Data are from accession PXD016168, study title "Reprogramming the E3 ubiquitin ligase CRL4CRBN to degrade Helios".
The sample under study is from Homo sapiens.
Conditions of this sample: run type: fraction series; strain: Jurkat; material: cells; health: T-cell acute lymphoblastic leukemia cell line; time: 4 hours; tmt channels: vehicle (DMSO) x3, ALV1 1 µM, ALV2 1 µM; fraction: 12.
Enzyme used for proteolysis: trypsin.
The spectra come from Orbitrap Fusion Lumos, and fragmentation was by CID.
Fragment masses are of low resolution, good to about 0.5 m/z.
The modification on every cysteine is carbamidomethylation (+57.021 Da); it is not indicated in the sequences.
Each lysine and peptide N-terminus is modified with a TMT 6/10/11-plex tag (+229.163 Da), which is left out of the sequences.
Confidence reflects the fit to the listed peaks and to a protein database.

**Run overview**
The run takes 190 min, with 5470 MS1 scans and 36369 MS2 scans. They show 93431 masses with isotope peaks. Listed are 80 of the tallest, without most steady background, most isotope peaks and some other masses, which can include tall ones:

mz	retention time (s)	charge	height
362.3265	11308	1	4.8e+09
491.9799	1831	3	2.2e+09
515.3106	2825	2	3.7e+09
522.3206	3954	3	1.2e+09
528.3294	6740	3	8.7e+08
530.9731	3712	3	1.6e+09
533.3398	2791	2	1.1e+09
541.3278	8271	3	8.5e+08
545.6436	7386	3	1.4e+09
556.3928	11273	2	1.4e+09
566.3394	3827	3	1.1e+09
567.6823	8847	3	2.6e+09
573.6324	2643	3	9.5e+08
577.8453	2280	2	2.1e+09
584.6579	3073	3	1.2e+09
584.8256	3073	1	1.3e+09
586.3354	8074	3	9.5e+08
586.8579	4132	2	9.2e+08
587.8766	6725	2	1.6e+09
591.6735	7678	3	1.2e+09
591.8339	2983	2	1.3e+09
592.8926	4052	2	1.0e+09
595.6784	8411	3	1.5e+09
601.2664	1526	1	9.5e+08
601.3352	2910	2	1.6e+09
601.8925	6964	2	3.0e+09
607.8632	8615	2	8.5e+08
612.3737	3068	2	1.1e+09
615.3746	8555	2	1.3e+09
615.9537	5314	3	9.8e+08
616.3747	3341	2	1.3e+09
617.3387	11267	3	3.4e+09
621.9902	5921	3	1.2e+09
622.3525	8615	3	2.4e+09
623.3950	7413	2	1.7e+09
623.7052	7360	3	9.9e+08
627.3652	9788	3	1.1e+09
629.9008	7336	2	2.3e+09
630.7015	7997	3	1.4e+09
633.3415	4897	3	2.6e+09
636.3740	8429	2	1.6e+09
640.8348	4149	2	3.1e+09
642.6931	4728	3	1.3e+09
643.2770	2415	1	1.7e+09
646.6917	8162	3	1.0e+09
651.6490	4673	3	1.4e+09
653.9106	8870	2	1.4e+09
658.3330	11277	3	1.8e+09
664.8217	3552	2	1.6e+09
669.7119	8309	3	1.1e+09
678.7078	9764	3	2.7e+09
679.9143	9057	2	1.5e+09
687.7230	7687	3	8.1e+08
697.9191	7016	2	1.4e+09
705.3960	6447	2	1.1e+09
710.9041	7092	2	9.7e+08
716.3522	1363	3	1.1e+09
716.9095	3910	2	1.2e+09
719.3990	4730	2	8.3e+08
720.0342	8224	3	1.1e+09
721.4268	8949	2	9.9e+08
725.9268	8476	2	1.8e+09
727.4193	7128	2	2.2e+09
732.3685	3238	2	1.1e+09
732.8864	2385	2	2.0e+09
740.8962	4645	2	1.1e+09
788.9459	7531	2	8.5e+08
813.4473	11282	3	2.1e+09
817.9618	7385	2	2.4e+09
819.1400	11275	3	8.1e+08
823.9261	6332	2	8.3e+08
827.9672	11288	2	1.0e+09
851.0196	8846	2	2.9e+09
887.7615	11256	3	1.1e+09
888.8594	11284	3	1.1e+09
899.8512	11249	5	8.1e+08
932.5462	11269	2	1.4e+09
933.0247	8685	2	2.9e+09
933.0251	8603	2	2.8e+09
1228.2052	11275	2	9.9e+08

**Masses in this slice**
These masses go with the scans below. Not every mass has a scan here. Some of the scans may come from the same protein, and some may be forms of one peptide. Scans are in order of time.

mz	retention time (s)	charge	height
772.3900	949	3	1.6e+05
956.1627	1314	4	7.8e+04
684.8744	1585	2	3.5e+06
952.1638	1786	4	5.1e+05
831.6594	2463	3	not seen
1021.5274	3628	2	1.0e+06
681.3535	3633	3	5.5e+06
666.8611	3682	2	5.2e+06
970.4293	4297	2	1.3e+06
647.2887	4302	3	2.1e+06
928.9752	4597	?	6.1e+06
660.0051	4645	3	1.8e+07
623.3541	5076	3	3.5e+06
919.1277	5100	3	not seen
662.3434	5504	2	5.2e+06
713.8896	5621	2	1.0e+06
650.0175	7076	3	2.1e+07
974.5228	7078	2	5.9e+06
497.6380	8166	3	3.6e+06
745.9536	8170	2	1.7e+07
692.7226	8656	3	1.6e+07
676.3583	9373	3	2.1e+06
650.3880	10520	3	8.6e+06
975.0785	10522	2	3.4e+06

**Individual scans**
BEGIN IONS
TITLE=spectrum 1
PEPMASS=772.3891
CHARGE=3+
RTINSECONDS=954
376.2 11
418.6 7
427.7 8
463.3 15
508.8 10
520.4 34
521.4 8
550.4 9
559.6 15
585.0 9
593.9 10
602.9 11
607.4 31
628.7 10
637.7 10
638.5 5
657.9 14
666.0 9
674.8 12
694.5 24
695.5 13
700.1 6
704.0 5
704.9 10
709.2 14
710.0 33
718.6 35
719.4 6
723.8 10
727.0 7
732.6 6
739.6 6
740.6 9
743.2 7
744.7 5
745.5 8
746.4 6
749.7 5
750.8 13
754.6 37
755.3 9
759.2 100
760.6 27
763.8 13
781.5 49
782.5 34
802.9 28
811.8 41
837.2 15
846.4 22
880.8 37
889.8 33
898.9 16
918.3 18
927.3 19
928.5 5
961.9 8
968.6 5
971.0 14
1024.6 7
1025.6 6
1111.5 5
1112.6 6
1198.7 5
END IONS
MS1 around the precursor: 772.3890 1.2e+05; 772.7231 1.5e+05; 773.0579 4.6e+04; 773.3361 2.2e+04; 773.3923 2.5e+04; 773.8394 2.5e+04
Best match: PSSHSQYTSSGSVSSSGSK
Confidence: confident
Fragment annotation:
376.2,y1
463.3,y2
508.8,b7^2
520.4,y3
521.4,y3 iso1
559.6,b8^2
593.9,b9-H2O^2
602.9,b9^2
607.4,y4
666.0,b11-H2O^2
674.8,b11^2
694.5,y5
695.5,y5 iso1
718.6,b12^2
781.5,y6
811.8,b14^2
927.3,b17^2
1024.6,y9
1025.6,y9 iso1
1111.5,y10
1198.7,y11

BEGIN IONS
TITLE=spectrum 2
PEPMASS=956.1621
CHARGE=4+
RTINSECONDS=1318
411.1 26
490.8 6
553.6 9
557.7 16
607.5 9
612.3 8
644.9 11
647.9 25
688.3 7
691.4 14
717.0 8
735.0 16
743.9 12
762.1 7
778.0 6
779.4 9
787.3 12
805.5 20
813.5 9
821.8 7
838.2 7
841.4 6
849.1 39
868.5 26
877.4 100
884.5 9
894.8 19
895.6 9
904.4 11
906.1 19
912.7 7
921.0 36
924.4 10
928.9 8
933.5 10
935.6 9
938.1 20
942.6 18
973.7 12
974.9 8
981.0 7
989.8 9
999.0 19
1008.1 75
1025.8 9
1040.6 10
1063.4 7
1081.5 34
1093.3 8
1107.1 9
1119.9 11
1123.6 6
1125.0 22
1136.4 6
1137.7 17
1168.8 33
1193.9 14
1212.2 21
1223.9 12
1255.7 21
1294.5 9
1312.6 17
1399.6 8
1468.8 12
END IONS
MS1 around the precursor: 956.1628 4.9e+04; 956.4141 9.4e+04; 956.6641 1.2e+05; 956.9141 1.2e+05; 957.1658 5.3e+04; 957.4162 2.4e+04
Best match: TPPSSNS(+79.97)CTASSSSFSSSGSSM(+15.99)SSSQNQHGSSK
Confidence: doubtful
Runners-up: TPPSS(+79.97)NSCTASSSSFSSSGSSM(+15.99)SSSQNQHGSSK [doubtful]; T(+79.97)PPSSNSCTASSSSFSSSGSSM(+15.99)SSSQNQHGSSK [doubtful]; TPPS(+79.97)SNSCTASSSSFSSSGSSM(+15.99)SSSQNQHGSSK [doubtful]
The peaks do not settle the modification site.
Fragment annotation, taking the likeliest candidate:
490.8,b7^2
607.5,y4
612.3,b4
644.9,y10^2
688.3,y11^2
762.1,y12^2
805.5,y13^2
813.5,b6
849.1,y14^2
877.4,y15^2
921.0,y16^2
942.6,b17-H3PO4^2
1008.1,y18^2
1063.4,b19^2
1081.5,y19^2
1107.1,b20^2
1123.6,b8-NH3
1125.0,y20^2
1168.8,y21^2
1212.2,y22^2
1223.9,b22^2
1255.7,y23^2
1294.5,b10-H2O
1312.6,b10
1399.6,b11

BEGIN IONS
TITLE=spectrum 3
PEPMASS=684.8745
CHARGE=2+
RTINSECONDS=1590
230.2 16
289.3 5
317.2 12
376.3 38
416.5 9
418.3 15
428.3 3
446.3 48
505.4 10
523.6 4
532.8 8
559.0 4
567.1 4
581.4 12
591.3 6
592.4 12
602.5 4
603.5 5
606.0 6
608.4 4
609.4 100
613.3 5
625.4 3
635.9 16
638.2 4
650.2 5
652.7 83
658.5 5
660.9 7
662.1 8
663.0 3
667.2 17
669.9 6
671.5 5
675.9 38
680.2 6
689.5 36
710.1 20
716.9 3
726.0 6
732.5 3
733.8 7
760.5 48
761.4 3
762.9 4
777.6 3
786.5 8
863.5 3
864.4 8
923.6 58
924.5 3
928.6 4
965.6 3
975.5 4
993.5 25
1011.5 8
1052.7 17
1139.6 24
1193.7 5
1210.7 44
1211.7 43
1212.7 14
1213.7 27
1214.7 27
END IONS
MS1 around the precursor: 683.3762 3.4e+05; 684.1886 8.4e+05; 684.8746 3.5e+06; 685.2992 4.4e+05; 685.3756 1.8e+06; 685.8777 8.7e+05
Best match: SEYAPSEK
Confidence: confident
Fragment annotation:
289.3,a1
317.2,b1
376.3,y1
418.3,a2
428.3,b2-H2O
446.3,b2
505.4,y2
581.4,a3
591.3,b3-H2O
592.4,y3
609.4,b3
671.5,y4-H2O
675.9,precursor-H2O^2
689.5,y4
760.5,y5
761.4,y5 iso1
864.4,b6
923.6,y6
924.5,y6 iso1
965.6,a7
975.5,b7-H2O
993.5,b7
1052.7,y7

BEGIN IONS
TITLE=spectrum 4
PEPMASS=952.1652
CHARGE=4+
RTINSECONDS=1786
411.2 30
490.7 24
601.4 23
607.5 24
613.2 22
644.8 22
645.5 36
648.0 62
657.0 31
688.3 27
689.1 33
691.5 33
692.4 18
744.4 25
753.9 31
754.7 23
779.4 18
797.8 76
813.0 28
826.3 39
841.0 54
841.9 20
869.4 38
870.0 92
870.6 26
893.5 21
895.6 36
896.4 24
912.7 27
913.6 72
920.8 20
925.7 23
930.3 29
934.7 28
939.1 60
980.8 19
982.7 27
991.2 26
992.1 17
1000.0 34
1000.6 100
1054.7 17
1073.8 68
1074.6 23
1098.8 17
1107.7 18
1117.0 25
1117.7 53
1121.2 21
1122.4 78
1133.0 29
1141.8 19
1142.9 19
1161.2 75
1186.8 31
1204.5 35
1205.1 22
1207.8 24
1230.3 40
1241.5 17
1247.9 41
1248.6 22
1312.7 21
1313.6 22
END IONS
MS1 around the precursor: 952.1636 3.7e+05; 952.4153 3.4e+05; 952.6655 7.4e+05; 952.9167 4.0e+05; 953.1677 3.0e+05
Best match: T(+79.97)PPSSNSCTASSSSFSSSGSSMSSSQNQHGSSK
Confidence: doubtful
Runners-up: TPPS(+79.97)SNSCTASSSSFSSSGSSMSSSQNQHGSSK [doubtful]; TPPSS(+79.97)NSCTASSSSFSSSGSSMSSSQNQHGSSK [doubtful]; TPPSSNS(+79.97)CTASSSSFSSSGSSMSSSQNQHGSSK [doubtful]
The peaks do not settle the modification site.
Fragment annotation, taking the likeliest candidate:
411.2,b1
601.4,y9^2
607.5,y4
644.8,y10^2
688.3,y11^2
744.4,y5
753.9,y12^2
779.4,b5
841.0,y14^2
893.5,b6
939.1,b16-H2O^2
982.7,b17-H2O^2
1000.0,y18^2
1054.7,b19-H2O^2
1073.8,y19^2
1117.0,y20^2
1204.5,y22^2
1241.5,b9
1247.9,y23^2
1312.7,b10
1313.6,b10 iso1

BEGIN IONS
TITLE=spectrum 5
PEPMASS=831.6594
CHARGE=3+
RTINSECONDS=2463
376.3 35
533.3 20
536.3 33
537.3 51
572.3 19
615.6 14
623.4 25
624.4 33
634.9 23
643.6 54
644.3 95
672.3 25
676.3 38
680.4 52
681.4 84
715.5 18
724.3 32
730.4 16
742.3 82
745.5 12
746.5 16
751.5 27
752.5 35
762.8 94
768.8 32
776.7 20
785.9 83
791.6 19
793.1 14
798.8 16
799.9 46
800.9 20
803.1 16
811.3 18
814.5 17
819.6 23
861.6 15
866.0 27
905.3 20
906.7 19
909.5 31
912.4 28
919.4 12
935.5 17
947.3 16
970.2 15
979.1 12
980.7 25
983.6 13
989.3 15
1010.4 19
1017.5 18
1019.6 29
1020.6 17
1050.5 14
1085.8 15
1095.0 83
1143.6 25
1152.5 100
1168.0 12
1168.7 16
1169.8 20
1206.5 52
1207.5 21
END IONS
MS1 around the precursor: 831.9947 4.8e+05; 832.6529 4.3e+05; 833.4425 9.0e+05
Best match: unassigned

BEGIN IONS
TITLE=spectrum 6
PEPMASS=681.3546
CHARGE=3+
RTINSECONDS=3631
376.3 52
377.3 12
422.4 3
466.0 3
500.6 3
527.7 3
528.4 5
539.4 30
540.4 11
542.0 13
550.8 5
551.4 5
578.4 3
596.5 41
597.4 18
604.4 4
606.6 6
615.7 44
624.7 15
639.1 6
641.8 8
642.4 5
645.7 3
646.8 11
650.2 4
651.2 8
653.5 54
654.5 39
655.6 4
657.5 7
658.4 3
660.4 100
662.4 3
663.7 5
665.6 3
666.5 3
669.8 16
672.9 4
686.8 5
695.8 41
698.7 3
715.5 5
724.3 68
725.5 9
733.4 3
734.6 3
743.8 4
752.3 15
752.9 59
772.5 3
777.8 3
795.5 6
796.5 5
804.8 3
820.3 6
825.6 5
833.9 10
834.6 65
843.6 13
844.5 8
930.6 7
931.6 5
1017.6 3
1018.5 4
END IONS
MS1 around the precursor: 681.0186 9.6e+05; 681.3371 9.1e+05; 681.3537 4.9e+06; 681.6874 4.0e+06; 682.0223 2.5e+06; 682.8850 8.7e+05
Best match: NLAEDASSTEAAGGYK
Confidence: confident
Fragment annotation:
376.3,y1
377.3,y1 iso1
528.4,b3
539.4,y2
540.4,y2 iso1
578.4,y3-H2O
596.5,y3
597.4,y3 iso1
624.7,b10^2
653.5,y4
657.5,b4
658.4,b4 iso1
695.8,b12^2
724.3,y5 or b13^2
752.3,b14^2
772.5,b5
795.5,y6
833.9,b15^2
843.6,b6
844.5,b6 iso1
930.6,b7
1017.6,b8

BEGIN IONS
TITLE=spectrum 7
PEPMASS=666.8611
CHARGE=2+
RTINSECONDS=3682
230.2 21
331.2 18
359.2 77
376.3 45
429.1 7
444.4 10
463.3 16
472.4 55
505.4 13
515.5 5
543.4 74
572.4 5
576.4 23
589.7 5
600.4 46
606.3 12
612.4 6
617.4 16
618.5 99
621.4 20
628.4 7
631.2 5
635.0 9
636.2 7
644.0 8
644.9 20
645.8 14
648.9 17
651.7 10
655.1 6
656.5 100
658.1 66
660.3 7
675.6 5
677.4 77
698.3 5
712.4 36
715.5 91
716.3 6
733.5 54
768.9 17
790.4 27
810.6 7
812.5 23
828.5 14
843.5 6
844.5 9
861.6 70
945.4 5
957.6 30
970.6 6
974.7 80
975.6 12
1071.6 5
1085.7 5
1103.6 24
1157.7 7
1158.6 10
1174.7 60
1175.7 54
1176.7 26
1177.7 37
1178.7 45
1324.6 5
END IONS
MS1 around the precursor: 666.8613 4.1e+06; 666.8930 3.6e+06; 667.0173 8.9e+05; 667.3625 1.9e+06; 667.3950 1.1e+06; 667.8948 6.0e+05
Best match: ELALPGCTSR
Confidence: confident
Fragment annotation:
331.2,a1
359.2,b1
444.4,a2
472.4,b2
515.5,a3
543.4,b3
628.4,a4
656.5,b4
658.1,precursor-H2O^2
660.3,y6-NH3
677.4,y6
790.4,y7
810.6,b6
843.5,y8-H2O
844.5,y8-NH3
861.6,y8
957.6,y9-NH3
970.6,b7
974.7,y9
975.6,y9 iso1
1071.6,b8
1158.6,b9

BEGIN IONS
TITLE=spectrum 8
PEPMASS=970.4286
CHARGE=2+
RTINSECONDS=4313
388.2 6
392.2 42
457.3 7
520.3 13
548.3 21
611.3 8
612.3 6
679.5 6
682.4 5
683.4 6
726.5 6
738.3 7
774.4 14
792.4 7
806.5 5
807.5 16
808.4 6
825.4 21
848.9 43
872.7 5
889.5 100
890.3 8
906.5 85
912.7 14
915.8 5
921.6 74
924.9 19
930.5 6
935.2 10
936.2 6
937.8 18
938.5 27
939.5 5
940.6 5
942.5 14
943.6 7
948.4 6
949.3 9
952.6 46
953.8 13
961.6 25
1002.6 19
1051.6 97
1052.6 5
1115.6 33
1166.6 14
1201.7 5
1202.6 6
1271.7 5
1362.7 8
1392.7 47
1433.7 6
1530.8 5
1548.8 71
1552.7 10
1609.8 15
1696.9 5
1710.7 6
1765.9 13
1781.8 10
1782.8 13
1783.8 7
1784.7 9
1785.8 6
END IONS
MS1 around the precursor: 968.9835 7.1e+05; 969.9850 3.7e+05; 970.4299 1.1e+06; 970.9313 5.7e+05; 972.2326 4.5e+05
Best match: TGCPEDLISCADCGR
Confidence: confident
Fragment annotation:
388.2,b2
392.2,y3
520.3,a3
548.3,b3
738.3,y6
774.4,b5
825.4,y7
889.5,b6
890.3,b6 iso1
938.5,y8
939.5,y8 iso1
961.6,precursor-H2O^2
1002.6,b7
1051.6,y9
1052.6,y9 iso1
1115.6,b8
1166.6,y10
1202.6,b9
1362.7,b10
1392.7,y12
1433.7,b11
1530.8,b12-H2O
1548.8,b12
1552.7,y13
1609.8,y14
1765.9,b14

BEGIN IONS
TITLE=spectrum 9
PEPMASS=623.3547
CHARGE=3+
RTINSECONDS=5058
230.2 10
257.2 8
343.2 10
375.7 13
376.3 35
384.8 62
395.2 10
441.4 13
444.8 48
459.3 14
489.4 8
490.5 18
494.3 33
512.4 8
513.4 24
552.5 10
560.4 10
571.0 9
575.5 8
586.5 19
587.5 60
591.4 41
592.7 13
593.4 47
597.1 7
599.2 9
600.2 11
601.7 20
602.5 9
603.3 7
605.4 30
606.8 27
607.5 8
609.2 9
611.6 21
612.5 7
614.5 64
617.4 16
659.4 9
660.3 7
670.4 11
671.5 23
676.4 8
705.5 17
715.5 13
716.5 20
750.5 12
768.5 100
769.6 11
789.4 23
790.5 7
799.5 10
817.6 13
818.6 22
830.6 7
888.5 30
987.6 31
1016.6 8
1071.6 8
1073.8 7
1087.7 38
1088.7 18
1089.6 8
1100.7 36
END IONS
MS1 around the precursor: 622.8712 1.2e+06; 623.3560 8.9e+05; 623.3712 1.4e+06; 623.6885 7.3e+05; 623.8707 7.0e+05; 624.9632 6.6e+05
Best match: NN(+0.98)GCLVVLPGTHK
Confidence: fairly confident
Runners-up: N(+0.98)NGCLVVLPGTHK [doubtful]
The peaks do not settle the modification site.
Fragment annotation, taking the likeliest candidate:
257.2,y2^2
376.3,y1
384.8,y5^2
441.4,y6^2
444.8,b6^2
459.3,b2
494.3,b7^2
513.4,y2
597.1,y9^2
614.5,y3
617.4,precursor-H2O^3
659.4,b4-NH3
671.5,y4
676.4,b4
705.5,y11^2
750.5,y5-H2O
768.5,y5
769.6,y5 iso1
789.4,b5
790.5,b5 iso1
888.5,b6
987.6,b7
1100.7,b8

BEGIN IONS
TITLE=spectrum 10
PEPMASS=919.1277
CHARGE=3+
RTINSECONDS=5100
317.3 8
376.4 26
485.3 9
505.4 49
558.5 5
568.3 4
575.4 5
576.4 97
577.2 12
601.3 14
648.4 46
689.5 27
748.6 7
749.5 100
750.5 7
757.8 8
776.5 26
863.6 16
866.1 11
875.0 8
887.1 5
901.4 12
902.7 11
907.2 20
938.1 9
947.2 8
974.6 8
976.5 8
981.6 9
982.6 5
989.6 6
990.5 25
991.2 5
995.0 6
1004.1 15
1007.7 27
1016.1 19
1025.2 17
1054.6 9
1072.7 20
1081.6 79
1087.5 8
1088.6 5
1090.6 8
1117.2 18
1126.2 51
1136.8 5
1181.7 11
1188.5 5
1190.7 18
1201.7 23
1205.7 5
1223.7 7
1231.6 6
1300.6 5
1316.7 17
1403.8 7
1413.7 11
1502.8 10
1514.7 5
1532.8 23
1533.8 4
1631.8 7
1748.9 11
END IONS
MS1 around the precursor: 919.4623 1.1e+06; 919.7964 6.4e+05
Best match: SPAYTPQNLDSESESGSSIAEK
Confidence: confident
Fragment annotation:
317.3,b1
376.4,y1
485.3,b3
505.4,y2
558.5,y3-H2O
576.4,y3
648.4,b4
689.5,y4
749.5,b5
750.5,b5 iso1
776.5,y5
863.6,y6
866.1,b14-H2O^2
875.0,b14^2
938.1,b16-H2O^2
947.2,b16^2
974.6,b7
981.6,b17-H2O^2
989.6,y8-H2O
990.5,b17^2 or y8-NH3
995.0,y17-H2O^2
1004.1,y17^2
1007.7,y8
1025.2,b18-H2O^2
1054.6,y18^2
1081.6,b19-H2O^2
1090.6,b19^2
1117.2,b20-H2O^2
1126.2,b20^2
1136.8,y9
1181.7,b21-H2O^2
1190.7,b21^2
1201.7,b9
1205.7,y10-H2O
1223.7,y10
1316.7,b10
1403.8,b11
1514.7,b12-H2O
1532.8,b12
1533.8,b12 iso1
1748.9,b14

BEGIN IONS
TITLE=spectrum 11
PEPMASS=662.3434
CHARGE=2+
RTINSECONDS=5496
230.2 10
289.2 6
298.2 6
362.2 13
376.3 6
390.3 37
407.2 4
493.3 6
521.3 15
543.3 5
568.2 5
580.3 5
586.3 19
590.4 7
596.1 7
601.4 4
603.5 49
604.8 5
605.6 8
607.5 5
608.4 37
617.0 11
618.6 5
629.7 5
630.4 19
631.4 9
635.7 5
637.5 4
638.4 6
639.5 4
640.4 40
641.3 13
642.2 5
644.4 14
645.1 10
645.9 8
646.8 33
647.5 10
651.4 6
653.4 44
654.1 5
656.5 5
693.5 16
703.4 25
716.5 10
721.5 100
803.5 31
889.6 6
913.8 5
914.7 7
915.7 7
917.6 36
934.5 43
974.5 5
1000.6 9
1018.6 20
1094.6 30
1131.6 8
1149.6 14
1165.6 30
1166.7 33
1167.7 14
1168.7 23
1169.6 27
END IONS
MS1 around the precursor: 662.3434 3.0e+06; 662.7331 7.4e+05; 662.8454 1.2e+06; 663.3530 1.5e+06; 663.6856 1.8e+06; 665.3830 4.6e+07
Best match: CMSIPVTMR
Confidence: confident
Fragment annotation:
289.2,y2-NH3
362.2,a1
390.3,b1
407.2,y3
493.3,a2
521.3,b2
580.3,a3
586.3,y5-NH3
590.4,b3-H2O
603.5,y5
608.4,b3
653.4,precursor-H2O^2
703.4,b4-H2O
716.5,y6
721.5,b4
803.5,y7
889.6,a6
917.6,b6
934.5,y8
1000.6,b7-H2O
1018.6,b7
1131.6,b8-H2O
1149.6,b8

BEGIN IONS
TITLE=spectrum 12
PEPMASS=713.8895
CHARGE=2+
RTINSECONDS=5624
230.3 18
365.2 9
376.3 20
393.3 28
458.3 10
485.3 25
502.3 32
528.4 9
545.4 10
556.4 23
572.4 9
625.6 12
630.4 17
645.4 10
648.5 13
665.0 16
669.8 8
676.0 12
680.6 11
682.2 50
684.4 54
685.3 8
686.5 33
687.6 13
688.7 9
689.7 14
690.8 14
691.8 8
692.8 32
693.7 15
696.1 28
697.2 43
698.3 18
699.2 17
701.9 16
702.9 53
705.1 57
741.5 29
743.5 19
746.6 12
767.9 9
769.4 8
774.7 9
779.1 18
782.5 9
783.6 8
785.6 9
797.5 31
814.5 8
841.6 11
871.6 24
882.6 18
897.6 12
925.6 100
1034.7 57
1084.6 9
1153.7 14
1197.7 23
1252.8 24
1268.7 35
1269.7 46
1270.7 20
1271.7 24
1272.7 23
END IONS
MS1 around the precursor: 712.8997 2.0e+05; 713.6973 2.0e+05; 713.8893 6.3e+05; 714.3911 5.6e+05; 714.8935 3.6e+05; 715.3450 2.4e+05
Best match: YYQLQPMVR
Confidence: confident
Fragment annotation:
365.2,a1
393.3,b1
485.3,y4-NH3
502.3,y4
528.4,a2
556.4,b2
630.4,y5
684.4,b3
685.3,b3 iso1
705.1,precursor-H2O^2
743.5,y6
797.5,b4
871.6,y7
897.6,a5
925.6,b5
1034.7,y8
1153.7,b7
1252.8,b8

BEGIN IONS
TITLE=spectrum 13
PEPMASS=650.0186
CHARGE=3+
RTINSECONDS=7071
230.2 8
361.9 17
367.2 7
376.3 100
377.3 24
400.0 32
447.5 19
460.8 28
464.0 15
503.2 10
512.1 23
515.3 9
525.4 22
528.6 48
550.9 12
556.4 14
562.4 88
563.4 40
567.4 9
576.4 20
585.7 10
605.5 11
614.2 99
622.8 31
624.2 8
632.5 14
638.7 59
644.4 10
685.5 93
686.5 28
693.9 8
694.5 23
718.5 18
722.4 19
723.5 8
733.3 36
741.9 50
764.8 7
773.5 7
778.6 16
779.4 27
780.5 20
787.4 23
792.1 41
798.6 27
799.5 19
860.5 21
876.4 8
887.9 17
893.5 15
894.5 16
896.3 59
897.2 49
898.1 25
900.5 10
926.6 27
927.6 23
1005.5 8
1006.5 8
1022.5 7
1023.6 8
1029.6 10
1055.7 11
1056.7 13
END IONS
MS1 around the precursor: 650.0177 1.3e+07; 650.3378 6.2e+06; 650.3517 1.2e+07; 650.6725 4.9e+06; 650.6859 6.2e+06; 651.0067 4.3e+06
Best match: LAAAELQENGCWK
Confidence: confident
Fragment annotation:
361.9,y3^2
376.3,y1
377.3,y1 iso1
400.0,b6^2
447.5,y5^2
464.0,b7^2
512.1,y6^2
528.6,b8^2
556.4,b4
562.4,y2
563.4,y2 iso1
585.7,b9^2
614.2,b10^2
632.5,y8^2
644.4,precursor-H2O^3
685.5,b5
686.5,b5 iso1
693.9,b11^2
722.4,y3
723.5,y3 iso1
779.4,y4
798.6,b6
876.4,y5-NH3
893.5,y5
926.6,b7
1005.5,y6-NH3
1022.5,y6
1055.7,b8

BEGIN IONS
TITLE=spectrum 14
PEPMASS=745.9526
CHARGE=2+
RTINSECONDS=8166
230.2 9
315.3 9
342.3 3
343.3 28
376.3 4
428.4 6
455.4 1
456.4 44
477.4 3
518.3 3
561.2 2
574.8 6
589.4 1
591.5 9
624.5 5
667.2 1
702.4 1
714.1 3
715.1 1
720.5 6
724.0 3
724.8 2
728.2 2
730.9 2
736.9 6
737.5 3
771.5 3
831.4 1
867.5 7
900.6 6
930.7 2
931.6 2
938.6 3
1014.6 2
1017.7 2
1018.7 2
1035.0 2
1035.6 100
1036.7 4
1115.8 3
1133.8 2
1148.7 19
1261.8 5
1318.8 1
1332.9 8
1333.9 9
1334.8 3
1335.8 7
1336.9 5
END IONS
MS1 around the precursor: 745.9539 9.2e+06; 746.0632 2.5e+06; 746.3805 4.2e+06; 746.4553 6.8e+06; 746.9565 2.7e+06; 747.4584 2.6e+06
Best match: LLPAFENTK
Confidence: confident
Fragment annotation:
315.3,a1
343.3,b1
376.3,y1
428.4,a2
456.4,b2
477.4,y2
518.3,y7^2
574.8,y8^2
591.5,y3
624.5,b4
720.5,y4
736.9,precursor-H2O^2
771.5,b5
867.5,y5
900.6,b6
938.6,y6
1014.6,b7
1017.7,y7-H2O
1035.6,y7
1036.7,y7 iso1
1115.8,b8
1148.7,y8

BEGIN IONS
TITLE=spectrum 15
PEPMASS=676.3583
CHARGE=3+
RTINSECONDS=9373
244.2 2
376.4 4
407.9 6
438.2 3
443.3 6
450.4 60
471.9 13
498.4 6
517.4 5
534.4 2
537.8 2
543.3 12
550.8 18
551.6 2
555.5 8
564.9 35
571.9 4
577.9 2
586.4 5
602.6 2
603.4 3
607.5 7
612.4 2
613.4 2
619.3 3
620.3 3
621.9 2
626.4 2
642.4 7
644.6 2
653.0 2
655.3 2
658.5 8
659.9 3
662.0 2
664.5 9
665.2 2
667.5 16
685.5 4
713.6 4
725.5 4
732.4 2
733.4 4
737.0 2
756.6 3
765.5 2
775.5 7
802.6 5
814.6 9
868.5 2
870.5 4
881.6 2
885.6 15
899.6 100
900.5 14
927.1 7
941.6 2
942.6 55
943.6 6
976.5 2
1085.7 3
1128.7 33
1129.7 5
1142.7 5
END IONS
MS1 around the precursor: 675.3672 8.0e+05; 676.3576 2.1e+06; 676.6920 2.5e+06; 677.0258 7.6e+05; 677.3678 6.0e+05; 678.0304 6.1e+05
Best match: AGVEVEAGWPCSGPLLR
Confidence: confident
Fragment annotation:
450.4,y8^2
471.9,b8^2
498.4,y4
543.3,y9^2
555.5,y5
564.9,b9^2
571.9,y10^2
586.4,b4
607.5,y11^2
613.4,b10^2
642.4,y6
667.5,b5-H2O
685.5,b5
756.6,b13-H2O^2
802.6,y7
814.6,b6
870.5,b15^2
885.6,b7
899.6,y8
900.5,y8 iso1
927.1,b16^2
942.6,b8
943.6,b8 iso1
1085.7,y9
1128.7,b9
1129.7,b9 iso1
1142.7,y10

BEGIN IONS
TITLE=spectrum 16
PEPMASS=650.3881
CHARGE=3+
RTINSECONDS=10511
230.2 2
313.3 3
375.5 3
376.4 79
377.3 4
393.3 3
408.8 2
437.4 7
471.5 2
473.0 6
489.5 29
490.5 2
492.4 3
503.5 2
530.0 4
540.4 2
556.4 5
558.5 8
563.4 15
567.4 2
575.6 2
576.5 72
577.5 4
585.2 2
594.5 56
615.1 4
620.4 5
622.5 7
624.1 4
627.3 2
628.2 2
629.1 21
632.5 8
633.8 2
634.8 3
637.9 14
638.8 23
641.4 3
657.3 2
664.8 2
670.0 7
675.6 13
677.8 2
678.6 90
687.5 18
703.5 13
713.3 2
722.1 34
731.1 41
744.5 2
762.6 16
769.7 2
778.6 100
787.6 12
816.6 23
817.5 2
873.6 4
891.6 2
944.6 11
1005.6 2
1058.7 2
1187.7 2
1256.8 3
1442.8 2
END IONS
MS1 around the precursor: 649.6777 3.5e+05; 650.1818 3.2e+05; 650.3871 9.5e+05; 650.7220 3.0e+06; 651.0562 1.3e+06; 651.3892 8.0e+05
Best match: GGVLFIGANESVSLK
Confidence: confident
Fragment annotation:
376.4,y1
377.3,y1 iso1
471.5,y2-H2O
473.0,b8^2
489.5,y2
490.5,y2 iso1
503.5,y7^2
556.4,b4
558.5,y9-H2O^2 or y3-H2O
576.5,y3
577.5,y3 iso1
594.5,b10^2
615.1,y10-H2O^2
624.1,y10^2
629.1,b11-H2O^2
637.9,b11^2
675.6,y4
678.6,b12-H2O^2
687.5,b12^2
703.5,b5
722.1,b13-H2O^2
731.1,b13^2
744.5,y5-H2O
762.6,y5
778.6,b14-H2O^2
787.6,b14^2
816.6,b6
817.5,b6 iso1
891.6,y6
944.6,b8
1005.6,y7
1058.7,b9
1187.7,b10
1256.8,b11-H2O
1442.8,b13-H2O

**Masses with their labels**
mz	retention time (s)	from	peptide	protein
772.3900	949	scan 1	PSSHSQYTSSGSVSSSGSK	MED1
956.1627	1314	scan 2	TPPSSNS(+79.97)CTASSSSFSSSGSSM(+15.99)SSSQNQHGSSK (site uncertain)	MED1
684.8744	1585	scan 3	SEYAPSEK	PHYH
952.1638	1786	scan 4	T(+79.97)PPSSNSCTASSSSFSSSGSSMSSSQNQHGSSK (site uncertain)	MED1
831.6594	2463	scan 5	not assigned	-
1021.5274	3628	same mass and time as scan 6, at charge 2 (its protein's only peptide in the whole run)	NLAEDASSTEAAGGYK	ARHGEF11 (rests on one peptide)
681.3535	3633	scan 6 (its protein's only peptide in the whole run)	NLAEDASSTEAAGGYK	ARHGEF11 (rests on one peptide)
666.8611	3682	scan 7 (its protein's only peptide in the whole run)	ELALPGCTSR	C15orf39 (rests on one peptide)
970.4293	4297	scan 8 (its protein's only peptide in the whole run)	TGCPEDLISCADCGR	DPF1 (rests on one peptide)
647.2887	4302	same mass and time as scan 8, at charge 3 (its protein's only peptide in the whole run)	TGCPEDLISCADCGR	DPF1 (rests on one peptide)
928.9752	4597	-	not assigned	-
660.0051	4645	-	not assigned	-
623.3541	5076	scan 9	NN(+0.98)GCLVVLPGTHK (site uncertain)	PHYH
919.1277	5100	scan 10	SPAYTPQNLDSESESGSSIAEK	MED1
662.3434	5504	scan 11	CMSIPVTMR	MED1
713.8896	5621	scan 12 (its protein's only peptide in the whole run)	YYQLQPMVR	KCTD15 (rests on one peptide)
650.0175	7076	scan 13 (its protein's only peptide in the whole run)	LAAAELQENGCWK	PGM2L1 (rests on one peptide)
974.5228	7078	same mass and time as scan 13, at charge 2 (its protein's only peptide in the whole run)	LAAAELQENGCWK	PGM2L1 (rests on one peptide)
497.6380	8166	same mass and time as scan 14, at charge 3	LLPAFENTK	EDEM1
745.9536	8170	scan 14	LLPAFENTK	EDEM1
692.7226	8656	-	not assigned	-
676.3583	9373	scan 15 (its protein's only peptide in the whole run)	AGVEVEAGWPCSGPLLR	EDEM2 (rests on one peptide)
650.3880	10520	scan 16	GGVLFIGANESVSLK	MPI
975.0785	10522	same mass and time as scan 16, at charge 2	GGVLFIGANESVSLK	MPI

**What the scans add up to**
- Scans 1, 2, 4, 10 and 11: 4 peptides of Mediator of RNA polymerase II transcription subunit 1 (MED1, Q15648). These scans cover residues 501-509, 1077-1095, 1259-1291 and 1453-1474 of its 1581 residues.
- Scans 3 and 9: 2 peptides of Phytanoyl-CoA dioxygenase, peroxisomal (PHYH, O14832). These scans cover residues 109-116 and 202-214 of its 338 residues.